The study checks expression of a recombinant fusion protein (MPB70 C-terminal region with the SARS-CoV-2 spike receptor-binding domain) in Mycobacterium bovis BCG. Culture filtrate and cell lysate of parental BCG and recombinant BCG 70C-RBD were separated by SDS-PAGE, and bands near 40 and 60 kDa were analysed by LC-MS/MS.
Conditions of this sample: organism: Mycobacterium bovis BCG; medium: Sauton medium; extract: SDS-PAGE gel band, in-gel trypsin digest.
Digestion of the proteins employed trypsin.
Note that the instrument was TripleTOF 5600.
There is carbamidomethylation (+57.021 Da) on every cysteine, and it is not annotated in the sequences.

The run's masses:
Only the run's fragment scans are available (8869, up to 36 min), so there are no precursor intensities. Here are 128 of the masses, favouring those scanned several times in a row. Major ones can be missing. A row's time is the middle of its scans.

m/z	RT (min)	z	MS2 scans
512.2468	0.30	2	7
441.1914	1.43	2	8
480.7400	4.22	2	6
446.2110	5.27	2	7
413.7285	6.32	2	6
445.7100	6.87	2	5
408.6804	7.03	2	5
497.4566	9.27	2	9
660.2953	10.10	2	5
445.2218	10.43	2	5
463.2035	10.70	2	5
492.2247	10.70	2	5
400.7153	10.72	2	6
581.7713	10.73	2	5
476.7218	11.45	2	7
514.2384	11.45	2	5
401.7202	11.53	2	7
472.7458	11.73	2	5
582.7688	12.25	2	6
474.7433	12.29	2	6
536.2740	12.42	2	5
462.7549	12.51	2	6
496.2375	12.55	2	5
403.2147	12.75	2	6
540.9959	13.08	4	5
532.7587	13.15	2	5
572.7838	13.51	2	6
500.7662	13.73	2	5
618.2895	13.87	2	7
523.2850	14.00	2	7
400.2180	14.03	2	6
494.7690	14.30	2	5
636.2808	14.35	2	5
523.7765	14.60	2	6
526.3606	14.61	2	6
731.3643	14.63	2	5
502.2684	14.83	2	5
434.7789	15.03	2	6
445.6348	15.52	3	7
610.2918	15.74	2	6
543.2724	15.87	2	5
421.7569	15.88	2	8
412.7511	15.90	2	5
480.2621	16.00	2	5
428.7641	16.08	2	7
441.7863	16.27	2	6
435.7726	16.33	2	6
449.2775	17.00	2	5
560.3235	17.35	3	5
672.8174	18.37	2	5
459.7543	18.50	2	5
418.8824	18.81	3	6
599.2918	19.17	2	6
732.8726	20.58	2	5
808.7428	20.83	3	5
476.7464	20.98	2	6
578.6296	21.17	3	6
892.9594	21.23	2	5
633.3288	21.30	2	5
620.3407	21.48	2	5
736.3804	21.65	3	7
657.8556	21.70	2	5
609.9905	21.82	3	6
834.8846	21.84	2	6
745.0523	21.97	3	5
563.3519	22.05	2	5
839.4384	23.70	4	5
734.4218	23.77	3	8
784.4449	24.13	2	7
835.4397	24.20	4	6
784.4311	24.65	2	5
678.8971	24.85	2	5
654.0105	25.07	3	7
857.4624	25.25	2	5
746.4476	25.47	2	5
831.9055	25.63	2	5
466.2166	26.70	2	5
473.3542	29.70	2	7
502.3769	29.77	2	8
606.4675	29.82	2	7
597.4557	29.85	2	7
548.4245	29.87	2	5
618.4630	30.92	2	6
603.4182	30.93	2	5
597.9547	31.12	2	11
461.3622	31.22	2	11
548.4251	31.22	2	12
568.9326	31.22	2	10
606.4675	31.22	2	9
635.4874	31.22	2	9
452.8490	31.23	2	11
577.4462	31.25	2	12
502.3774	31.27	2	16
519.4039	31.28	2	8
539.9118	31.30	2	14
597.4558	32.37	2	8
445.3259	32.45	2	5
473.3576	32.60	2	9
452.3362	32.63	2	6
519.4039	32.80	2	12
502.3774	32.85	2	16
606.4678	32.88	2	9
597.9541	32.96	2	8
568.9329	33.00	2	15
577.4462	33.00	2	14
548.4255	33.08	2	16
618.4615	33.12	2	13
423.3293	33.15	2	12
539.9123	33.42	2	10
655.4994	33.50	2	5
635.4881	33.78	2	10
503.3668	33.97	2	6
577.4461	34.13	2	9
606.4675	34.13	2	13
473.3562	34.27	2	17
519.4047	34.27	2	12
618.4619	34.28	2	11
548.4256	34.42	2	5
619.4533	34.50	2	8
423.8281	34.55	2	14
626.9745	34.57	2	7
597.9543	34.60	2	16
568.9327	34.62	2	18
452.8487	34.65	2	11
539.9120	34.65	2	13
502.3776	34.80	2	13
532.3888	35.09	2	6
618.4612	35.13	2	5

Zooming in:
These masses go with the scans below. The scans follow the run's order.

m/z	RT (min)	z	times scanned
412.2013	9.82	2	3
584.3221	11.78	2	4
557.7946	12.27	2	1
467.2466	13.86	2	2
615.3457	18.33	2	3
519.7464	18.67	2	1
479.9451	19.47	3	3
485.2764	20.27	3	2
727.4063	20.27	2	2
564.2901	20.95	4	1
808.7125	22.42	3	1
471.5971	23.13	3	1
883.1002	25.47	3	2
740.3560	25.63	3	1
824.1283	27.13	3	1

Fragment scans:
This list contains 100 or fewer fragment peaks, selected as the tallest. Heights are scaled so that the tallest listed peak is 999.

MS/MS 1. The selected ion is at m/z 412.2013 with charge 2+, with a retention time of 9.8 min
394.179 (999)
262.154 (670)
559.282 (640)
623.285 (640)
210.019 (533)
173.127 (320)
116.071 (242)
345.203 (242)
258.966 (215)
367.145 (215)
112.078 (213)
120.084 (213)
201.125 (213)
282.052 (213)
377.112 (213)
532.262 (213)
Candidate sequences: {"TVVM[Oxidation]DSR": "speculative, 25%"}
Explained peaks:
262.154 → y2
559.282 → y5-CH4SO
623.285 → y5
173.127 → a2
201.125 → b2

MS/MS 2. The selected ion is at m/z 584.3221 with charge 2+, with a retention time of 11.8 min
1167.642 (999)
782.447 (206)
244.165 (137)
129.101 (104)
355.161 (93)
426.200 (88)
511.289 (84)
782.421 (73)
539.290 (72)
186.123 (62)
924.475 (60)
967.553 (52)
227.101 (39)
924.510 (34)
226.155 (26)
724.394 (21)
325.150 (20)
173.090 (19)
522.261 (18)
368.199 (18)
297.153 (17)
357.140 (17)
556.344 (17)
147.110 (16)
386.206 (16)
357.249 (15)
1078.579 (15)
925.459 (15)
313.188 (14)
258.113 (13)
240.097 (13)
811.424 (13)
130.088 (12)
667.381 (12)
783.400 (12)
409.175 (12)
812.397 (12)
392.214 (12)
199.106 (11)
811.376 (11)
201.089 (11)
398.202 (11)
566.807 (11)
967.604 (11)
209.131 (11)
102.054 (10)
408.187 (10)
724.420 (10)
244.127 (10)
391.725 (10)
Candidate sequences: {"AEGKPEQALPK": "firm, 99%"}
Explained peaks:
1167.642 → prec
782.447 → y7
244.165 → y2
129.101 → y1-H2O
355.161 → internal-PEQ
426.200 → internal-PEQA
924.475 → b9
967.553 → y9
226.155 → y2-H2O
173.090 → a2
368.199 → b4-H2O
556.344 → y5
147.110 → y1
386.206 → b4
357.249 → y3
1078.579 → y10-H2O
313.188 → internal-QAL
258.113 → b3
240.097 → b3-H2O
130.088 → y1-NH3
667.381 → y6-H2O
201.089 → b2
102.054 → imm(E)
391.725 → y7 2+

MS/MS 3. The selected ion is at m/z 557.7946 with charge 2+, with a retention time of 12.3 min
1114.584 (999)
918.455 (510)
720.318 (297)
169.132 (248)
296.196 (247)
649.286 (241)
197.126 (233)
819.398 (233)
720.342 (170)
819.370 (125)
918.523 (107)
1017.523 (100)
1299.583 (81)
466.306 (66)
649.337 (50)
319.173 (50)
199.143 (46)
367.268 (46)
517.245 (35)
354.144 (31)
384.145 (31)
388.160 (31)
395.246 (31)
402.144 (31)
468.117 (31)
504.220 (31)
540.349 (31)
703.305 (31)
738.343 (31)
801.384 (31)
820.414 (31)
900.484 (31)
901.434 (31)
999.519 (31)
Candidate sequences: {"PVVVANSEGSR": "firm, 99%"}
Explained peaks:
1114.584 → prec
918.455 → y9
720.318 → y7
169.132 → a2
296.196 → b3
649.286 → y6
197.126 → b2
819.398 → y8
1017.523 → y10
466.306 → b5
319.173 → y3
199.143 → internal-VV
517.245 → y5-H2O
703.305 → y7-NH3
801.384 → y8-H2O
901.434 → y9-NH3
999.519 → y10-H2O

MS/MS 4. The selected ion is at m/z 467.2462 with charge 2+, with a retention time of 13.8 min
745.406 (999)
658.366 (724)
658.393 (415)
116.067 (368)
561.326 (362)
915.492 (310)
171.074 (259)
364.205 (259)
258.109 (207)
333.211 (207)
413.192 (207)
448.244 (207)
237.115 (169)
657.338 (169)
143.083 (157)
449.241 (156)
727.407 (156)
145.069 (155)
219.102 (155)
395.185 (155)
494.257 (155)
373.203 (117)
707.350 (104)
Candidate sequences: {"STSPIDSVK": "firm, 99%"}
Explained peaks:
745.406 → y7
658.366 → y6
561.326 → y5
171.074 → b2-H2O
364.205 → y7-H2O 2+
258.109 → b3-H2O
333.211 → y3
448.244 → y4
727.407 → y7-H2O
373.203 → y7 2+

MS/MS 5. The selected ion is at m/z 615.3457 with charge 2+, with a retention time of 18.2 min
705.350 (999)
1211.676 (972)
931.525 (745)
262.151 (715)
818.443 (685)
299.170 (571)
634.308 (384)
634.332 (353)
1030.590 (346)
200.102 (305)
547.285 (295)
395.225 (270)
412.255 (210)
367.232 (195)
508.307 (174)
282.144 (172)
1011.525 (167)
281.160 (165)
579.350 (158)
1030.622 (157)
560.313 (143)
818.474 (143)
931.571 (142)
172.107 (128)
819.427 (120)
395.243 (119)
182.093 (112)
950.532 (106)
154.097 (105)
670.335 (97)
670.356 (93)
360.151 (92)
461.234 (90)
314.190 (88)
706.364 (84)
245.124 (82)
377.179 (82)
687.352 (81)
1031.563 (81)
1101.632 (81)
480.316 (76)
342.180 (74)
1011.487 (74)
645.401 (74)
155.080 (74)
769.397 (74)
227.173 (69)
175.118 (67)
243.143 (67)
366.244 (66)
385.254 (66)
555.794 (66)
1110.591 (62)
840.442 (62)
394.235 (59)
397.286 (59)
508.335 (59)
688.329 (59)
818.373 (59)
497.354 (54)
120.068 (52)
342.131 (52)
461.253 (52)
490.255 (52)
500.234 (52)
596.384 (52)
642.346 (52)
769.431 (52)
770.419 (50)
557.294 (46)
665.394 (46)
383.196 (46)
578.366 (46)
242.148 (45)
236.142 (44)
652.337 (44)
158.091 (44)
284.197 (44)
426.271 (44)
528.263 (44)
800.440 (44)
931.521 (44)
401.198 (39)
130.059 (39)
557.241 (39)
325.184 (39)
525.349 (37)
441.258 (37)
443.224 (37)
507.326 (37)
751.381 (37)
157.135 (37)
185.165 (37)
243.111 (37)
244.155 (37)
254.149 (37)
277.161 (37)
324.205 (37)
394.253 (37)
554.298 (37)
Candidate sequences: {"QAVILASGLDSR": "firm, 99%"}
Explained peaks:
705.350 → y7
262.151 → y2
818.443 → y8
299.170 → b3
634.308 → y6
1030.590 → y10
200.102 → b2
547.285 → y5
395.225 → b4-NH3
412.255 → b4
508.307 → b5-NH3
282.144 → b3-NH3
281.160 → b3-H2O
579.350 → b6-NH3
172.107 → a2
182.093 → b2-H2O
950.532 → b10-H2O
360.151 → y3-NH3
245.124 → y2-NH3
377.179 → y3
687.352 → y7-H2O
1101.632 → y11
175.118 → y1
688.329 → y7-NH3
490.255 → y4
596.384 → b6
665.394 → b7-H2O
578.366 → b6-H2O
158.091 → y1-NH3
284.197 → internal-AVI
800.440 → y8-H2O
931.521 → y9
525.349 → b5
507.326 → b5-H2O

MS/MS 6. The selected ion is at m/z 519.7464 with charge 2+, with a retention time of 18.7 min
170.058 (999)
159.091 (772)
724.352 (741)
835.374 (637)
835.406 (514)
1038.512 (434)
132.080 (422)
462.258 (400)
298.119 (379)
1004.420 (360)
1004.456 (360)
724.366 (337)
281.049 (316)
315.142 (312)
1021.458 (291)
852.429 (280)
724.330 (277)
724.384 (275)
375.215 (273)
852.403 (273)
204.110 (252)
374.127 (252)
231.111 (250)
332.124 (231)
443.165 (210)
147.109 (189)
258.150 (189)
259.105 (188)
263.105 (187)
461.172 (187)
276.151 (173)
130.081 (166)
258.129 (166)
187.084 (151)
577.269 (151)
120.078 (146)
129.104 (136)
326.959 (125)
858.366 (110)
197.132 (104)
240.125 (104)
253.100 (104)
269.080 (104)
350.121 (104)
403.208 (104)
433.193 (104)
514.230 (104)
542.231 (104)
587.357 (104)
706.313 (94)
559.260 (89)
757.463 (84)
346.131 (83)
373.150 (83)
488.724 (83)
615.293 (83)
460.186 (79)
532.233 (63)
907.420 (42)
Candidate sequences: {"WQFDSVEK": "firm, 98%"}
Explained peaks:
159.091 → imm(W)
724.352 → y6
835.374 → y7-NH3
462.258 → y4
298.119 → b2-NH3
315.142 → b2
375.215 → y3
852.403 → y7
147.109 → y1
258.150 → y2-H2O
276.151 → y2
577.269 → y5
120.078 → imm(F)
559.260 → y5-H2O

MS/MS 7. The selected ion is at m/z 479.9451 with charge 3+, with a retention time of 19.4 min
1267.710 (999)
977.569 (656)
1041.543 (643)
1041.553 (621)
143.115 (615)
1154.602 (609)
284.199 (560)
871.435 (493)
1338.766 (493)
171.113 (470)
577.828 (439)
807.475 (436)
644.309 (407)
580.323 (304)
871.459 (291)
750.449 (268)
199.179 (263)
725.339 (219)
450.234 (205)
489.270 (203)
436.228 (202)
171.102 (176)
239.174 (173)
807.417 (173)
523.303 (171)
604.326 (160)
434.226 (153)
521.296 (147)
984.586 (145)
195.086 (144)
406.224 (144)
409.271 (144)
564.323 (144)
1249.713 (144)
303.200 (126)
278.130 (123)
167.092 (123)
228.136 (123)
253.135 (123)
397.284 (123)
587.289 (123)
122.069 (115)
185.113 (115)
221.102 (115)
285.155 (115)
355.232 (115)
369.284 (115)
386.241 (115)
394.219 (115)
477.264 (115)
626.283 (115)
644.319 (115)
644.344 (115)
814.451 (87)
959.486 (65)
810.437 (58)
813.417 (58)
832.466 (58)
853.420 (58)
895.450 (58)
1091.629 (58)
Candidate sequences: {"VAIIGLGGLGHM[Oxidation]GVK": "firm, 99%"}
Explained peaks:
1267.710 → y13
1041.553 → y11
284.199 → b3
871.435 → y9
1338.766 → y14
171.113 → b2
577.828 → y12 2+
580.323 → y6-CH4SO
450.234 → y4
436.228 → y9 2+
523.303 → y5-CH4SO
303.200 → y3
228.136 → internal-GLG
397.284 → b4
587.289 → y5
285.155 → internal-GLGG
355.232 → internal-AIIG
369.284 → a4
386.241 → y4-CH4SO
644.319 → y6

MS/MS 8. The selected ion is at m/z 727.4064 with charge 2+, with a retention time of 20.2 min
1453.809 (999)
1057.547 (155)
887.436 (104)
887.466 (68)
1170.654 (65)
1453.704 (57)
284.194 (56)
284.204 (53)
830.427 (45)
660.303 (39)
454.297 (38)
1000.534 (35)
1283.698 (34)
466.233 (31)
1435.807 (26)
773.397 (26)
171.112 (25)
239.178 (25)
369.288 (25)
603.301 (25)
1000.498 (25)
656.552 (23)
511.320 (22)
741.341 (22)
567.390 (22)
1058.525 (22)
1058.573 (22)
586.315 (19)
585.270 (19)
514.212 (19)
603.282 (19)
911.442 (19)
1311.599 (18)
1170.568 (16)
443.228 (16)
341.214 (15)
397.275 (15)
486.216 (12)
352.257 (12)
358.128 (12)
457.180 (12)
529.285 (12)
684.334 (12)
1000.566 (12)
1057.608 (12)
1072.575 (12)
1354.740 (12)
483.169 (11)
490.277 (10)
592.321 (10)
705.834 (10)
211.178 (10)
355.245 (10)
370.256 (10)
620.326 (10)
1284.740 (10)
Relative to scan 7, this peptide measures about 15.98 Da heavier. Shared peaks include scan 7's b2, b3 and b4. Shifted by that mass: scan 7's y6 to 660.303, y9 to 887.436, y11 to 1057.547, y13 to 1283.698, y14 to 1354.740.
Candidate sequences: {"VAIIGLGGLGHM[Dioxidation]GVK": "fair, 80%"}
Explained peaks:
1453.809 → prec
1057.547 → y11
887.436 → y9
284.194 → b3
830.427 → y8
660.303 → y6
454.297 → b5
1000.534 → y10
1283.698 → y13
466.233 → y4
773.397 → y7
171.112 → b2
369.288 → a4
603.301 → y5
567.390 → b6
341.214 → internal-IGLG
397.275 → b4
529.285 → y11 2+
1354.740 → y14

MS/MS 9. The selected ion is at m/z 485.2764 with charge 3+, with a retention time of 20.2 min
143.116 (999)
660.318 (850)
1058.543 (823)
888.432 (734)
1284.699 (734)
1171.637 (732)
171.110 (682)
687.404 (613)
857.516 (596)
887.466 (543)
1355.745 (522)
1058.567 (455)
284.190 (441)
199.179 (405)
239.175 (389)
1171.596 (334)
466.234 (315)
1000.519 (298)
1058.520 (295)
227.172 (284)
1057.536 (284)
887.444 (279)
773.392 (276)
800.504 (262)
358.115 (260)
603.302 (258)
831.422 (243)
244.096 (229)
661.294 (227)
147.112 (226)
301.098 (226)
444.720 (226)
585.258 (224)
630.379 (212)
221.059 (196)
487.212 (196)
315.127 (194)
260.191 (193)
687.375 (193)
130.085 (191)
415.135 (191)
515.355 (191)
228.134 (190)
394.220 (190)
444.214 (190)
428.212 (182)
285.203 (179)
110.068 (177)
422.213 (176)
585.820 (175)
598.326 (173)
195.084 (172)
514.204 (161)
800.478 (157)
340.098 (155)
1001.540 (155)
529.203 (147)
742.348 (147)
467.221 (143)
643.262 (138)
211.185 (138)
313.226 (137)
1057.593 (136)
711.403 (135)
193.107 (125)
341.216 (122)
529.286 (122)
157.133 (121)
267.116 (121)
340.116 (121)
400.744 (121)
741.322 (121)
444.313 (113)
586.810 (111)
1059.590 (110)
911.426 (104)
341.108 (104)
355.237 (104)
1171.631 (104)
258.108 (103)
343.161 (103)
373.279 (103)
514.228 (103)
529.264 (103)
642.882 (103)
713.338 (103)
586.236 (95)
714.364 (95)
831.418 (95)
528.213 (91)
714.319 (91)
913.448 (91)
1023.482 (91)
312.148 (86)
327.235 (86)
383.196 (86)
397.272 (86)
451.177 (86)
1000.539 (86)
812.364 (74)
Relative to scan 7, the neutral mass is about 15.99 Da heavier. Recurring here: scan 7's b2. Shifted by that mass, divided by the ion's charge: that scan's y4 to 466.234, y6 to 660.318, y9 to 887.444, y11 to 1057.536, y12 2+ to 585.820.
Candidate sequences: {"VAIIGLGGLGHM[Dioxidation]GVK": "good, 85%"}
Explained peaks:
143.116 → a2
660.318 → y6
171.110 → b2
466.234 → y4
1000.519 → y10
1057.536 → y11
887.444 → y9
773.392 → y7
603.302 → y5
147.112 → y1
130.085 → y1-NH3
228.134 → internal-GLG
110.068 → imm(H)
585.820 → y12 2+
529.286 → y11 2+
355.237 → internal-AIIG

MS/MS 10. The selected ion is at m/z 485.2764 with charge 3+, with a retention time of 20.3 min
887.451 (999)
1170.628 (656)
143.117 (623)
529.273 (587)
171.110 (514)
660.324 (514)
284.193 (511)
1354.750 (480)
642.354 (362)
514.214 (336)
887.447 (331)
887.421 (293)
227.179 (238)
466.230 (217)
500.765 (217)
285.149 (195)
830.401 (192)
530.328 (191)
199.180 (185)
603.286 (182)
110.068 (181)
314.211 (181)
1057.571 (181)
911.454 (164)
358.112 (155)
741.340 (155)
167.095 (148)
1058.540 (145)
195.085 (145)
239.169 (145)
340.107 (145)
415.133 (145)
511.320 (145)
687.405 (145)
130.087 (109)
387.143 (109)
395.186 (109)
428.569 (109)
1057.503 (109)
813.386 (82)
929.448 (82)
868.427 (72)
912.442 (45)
Same precursor as scan 9 and at about the same time. Shared peaks include that scan's b2, y4, y6, y9 and y11 2+.
Candidate sequences: {"VAIIGLGGLGHM[Dioxidation]GVK": "good, 85%"}
Explained peaks:
1170.628 → y12
143.117 → a2
529.273 → y11 2+
171.110 → b2
660.324 → y6
284.193 → b3
1354.750 → y14
642.354 → y13 2+
887.447 → y9
466.230 → y4
500.765 → y10 2+
830.401 → y8
603.286 → y5
110.068 → imm(H)
195.085 → internal-GH
130.087 → y1-NH3
813.386 → y8-NH3

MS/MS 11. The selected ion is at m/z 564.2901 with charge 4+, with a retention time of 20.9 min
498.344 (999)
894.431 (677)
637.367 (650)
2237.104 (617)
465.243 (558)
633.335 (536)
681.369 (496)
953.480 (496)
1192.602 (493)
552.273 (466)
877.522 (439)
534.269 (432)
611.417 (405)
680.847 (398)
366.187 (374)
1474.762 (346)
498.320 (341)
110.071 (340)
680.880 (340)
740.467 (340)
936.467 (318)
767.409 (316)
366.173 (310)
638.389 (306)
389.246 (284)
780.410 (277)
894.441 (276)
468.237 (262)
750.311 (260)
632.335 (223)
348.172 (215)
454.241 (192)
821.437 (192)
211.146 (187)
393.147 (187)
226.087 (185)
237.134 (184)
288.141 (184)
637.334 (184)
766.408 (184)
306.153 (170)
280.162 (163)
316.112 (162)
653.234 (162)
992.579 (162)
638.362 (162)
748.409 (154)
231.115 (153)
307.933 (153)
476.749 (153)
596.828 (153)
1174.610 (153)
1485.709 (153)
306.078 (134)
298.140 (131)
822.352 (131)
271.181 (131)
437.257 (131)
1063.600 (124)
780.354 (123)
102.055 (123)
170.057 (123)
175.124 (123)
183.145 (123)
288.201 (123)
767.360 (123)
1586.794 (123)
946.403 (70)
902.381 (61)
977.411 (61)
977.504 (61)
Candidate sequences: {"DLHVSVENPAEADHEIPILR": "firm, 99%"}
Explained peaks:
498.344 → y4
894.431 → b8
465.243 → b4
633.335 → b6-H2O
552.273 → b5
877.522 → y7
534.269 → b5-H2O
611.417 → y5
1474.762 → y13
110.071 → imm(H)
740.467 → y6
936.467 → y17-NH3 2+
366.173 → b3
632.335 → y11 2+
348.172 → b3-H2O
454.241 → y12 3+
237.134 → internal-HV
316.112 → internal-EAD
596.828 → y10 2+
1174.610 → y10-H2O
298.140 → internal-PAE
271.181 → y2-NH3
1063.600 → y9
102.055 → imm(E)
288.201 → y2
1586.794 → y14-NH3

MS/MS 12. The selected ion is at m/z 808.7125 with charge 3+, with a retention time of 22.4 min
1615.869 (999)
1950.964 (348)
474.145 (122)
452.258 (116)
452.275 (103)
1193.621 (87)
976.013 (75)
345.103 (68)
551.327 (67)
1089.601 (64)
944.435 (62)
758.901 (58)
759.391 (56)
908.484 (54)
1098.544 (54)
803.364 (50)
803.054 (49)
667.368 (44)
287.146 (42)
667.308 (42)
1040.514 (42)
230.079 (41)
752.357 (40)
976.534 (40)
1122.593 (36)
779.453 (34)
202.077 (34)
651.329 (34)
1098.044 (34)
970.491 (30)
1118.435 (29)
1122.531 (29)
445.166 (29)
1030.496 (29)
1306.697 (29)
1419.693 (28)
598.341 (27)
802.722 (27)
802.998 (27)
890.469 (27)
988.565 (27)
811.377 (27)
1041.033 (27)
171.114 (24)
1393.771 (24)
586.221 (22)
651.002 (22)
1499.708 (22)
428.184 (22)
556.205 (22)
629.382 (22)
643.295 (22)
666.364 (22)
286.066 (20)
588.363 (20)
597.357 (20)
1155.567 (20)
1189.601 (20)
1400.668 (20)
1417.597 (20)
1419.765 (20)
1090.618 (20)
Candidate sequences: {"NDDEPAEM[Oxidation]LSIADVEIDVPAHK": "firm, 99%"}
Explained peaks:
1950.964 → y18
474.145 → b4
452.258 → y4
1193.621 → y11
976.013 → y18 2+
345.103 → b3
551.327 → y5
908.484 → y8
1098.544 → y20 2+ isotope
803.054 → prec-H2O 3+ isotope
1040.514 → y19 2+
230.079 → b2
1122.593 → y10
779.453 → y7
1098.044 → y20 2+
1118.435 → b10
1306.697 → y12
802.722 → prec-H2O 3+
890.469 → y8-H2O
666.364 → y6
1417.597 → b13

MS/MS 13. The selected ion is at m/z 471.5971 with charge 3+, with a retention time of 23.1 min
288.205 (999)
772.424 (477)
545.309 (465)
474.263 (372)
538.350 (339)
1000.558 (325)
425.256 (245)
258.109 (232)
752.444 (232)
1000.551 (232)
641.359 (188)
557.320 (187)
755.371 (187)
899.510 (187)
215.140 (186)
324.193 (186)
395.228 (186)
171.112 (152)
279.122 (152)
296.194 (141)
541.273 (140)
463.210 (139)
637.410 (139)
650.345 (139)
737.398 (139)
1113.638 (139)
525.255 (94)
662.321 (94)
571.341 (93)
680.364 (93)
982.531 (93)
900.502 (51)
Candidate sequences: {"IGELTFDVIHLR": "good, 90%", "ELVAEVGGLAADLR": "speculative, 5%"}
The evidence is split between these peptides.
Explained peaks (first sequence):
288.205 → y2
538.350 → y4
1000.558 → y8
425.256 → y3
752.444 → y6
641.359 → y11-H2O 2+
557.320 → y9 2+
899.510 → y7
215.140 → internal-LT
395.228 → b4-H2O
171.112 → b2
637.410 → y5
650.345 → y11 2+
1113.638 → y9
982.531 → y8-H2O

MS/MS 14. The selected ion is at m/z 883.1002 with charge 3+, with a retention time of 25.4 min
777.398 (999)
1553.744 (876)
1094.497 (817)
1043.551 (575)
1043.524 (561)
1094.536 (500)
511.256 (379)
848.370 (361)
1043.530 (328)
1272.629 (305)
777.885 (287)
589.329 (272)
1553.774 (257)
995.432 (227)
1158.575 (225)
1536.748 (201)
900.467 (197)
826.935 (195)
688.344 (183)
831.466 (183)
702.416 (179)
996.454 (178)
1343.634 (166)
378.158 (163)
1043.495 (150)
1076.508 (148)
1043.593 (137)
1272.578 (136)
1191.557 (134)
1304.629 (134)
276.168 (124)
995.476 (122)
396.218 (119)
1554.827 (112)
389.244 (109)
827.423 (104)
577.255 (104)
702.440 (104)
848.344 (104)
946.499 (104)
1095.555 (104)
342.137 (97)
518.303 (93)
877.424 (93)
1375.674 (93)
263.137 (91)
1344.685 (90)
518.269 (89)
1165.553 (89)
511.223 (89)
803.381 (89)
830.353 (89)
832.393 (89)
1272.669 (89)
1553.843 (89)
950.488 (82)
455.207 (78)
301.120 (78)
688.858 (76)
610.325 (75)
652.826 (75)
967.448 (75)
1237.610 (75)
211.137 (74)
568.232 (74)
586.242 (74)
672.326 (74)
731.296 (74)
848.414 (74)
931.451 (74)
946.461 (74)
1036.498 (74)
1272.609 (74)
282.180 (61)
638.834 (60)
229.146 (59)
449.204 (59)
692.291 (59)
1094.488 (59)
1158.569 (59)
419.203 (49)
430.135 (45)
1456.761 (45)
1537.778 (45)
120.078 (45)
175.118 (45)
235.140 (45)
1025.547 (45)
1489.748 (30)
Candidate sequences: {"YVDAGADGVFVPLANDPDELAELTR": "firm, 99%"}
Explained peaks:
777.398 → y14 2+
1094.497 → b11
848.370 → b9
1043.530 → y9
589.329 → y5
1553.774 → y14
995.432 → b10
1536.748 → y14-NH3
900.467 → y16 2+
826.935 → y15 2+
831.466 → y7
702.416 → y6
1343.634 → y12
1076.508 → b11-H2O
1191.557 → b12
1304.629 → b13
276.168 → y2
389.244 → y3
577.255 → b6
946.499 → y8
518.303 → y4
877.424 → prec-NH3 3+
1375.674 → b14
263.137 → b2
830.353 → b9-H2O
967.448 → a10
672.326 → y12 2+
731.296 → b8-H2O
1272.609 → y11
282.180 → internal-PLA
449.204 → b4
692.291 → b7
1158.569 → y10
175.118 → y1
235.140 → a2
1489.748 → b15

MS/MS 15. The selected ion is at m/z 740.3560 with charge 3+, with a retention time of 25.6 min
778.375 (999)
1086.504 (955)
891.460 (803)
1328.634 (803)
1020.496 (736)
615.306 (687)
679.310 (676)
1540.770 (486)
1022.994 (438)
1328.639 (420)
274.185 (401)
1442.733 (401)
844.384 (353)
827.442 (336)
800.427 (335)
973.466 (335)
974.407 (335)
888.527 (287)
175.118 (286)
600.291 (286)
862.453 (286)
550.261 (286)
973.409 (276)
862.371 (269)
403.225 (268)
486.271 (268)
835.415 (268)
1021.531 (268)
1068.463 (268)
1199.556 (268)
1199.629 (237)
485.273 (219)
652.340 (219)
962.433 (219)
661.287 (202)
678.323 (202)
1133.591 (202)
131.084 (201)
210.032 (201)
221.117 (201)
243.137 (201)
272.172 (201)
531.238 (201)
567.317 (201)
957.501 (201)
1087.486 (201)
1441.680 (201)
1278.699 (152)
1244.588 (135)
Candidate sequences: {"KADAVDDEELLELVEM[Oxidation]EVR": "good, 90%"}
Explained peaks:
778.375 → y6
1086.504 → b10
891.460 → y7
1328.634 → b12
1020.496 → y8
615.306 → y5-CH4SO
679.310 → y5
1540.770 → b14
1022.994 → b18 2+
274.185 → y2
844.384 → b8
973.466 → b17 2+
974.407 → b9 isotope
175.118 → y1
600.291 → b6
550.261 → y4
973.409 → b9
403.225 → y3
835.415 → b15 2+
1068.463 → b10-H2O
1199.556 → b11
485.273 → b5
661.287 → y5-H2O
1133.591 → y9
243.137 → b5 2+
1441.680 → b13

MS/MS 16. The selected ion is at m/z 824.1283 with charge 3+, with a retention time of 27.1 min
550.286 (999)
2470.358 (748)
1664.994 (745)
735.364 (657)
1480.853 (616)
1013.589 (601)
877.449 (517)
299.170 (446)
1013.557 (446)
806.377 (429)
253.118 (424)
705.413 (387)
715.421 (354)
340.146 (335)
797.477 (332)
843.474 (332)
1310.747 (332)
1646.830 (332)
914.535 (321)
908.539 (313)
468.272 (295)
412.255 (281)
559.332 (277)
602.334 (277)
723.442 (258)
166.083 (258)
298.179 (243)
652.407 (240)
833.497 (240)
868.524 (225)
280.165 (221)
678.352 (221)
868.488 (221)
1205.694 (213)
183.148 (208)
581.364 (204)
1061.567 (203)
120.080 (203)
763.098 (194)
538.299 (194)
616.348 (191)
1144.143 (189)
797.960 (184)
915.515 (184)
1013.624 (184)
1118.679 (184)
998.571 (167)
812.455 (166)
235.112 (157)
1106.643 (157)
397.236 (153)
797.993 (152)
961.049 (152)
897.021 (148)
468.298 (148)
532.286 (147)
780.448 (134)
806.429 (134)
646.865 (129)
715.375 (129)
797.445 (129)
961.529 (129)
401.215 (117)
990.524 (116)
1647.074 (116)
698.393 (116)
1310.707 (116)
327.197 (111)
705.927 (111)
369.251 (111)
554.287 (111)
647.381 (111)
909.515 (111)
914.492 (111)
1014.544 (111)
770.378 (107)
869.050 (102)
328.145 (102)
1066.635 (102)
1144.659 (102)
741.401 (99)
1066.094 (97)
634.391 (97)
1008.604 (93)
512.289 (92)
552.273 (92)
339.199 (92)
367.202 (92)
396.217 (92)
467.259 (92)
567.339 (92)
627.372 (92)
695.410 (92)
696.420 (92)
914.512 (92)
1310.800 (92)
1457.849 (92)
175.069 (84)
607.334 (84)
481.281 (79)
Candidate sequences: {"VAQIFGVQAVPTVVALAAGQPISSF": "firm, 99%"}
Explained peaks:
550.286 → y5
1664.994 → b17
735.364 → y7
1480.853 → b15
1013.589 → b10
877.449 → y9
299.170 → b3
253.118 → y2
715.421 → b7
340.146 → y3
843.474 → b8
1310.747 → b13
412.255 → b4
559.332 → b5
298.179 → internal-VPT
280.165 → internal-VPT-H2O
678.352 → y6
581.364 → internal-PTVVAL
1061.567 → y11
120.080 → imm(F)
616.348 → b6
235.112 → y2-H2O
532.286 → y5-H2O
990.524 → y10
698.393 → b7-NH3
914.512 → b9

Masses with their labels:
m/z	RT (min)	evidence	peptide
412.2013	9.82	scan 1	TVVM[Oxidation]DSR (only a guess)
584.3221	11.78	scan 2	AEGKPEQALPK
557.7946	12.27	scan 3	PVVVANSEGSR
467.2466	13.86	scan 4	STSPIDSVK
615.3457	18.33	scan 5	QAVILASGLDSR
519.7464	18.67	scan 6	WQFDSVEK
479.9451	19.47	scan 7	VAIIGLGGLGHM[Oxidation]GVK
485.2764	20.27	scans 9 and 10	VAIIGLGGLGHM[Dioxidation]GVK
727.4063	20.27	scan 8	VAIIGLGGLGHM[Dioxidation]GVK (uncertain)
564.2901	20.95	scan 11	DLHVSVENPAEADHEIPILR
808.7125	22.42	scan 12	NDDEPAEM[Oxidation]LSIADVEIDVPAHK
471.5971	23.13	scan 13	IGELTFDVIHLR
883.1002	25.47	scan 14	YVDAGADGVFVPLANDPDELAELTR
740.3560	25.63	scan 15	KADAVDDEELLELVEM[Oxidation]EVR
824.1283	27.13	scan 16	VAQIFGVQAVPTVVALAAGQPISSF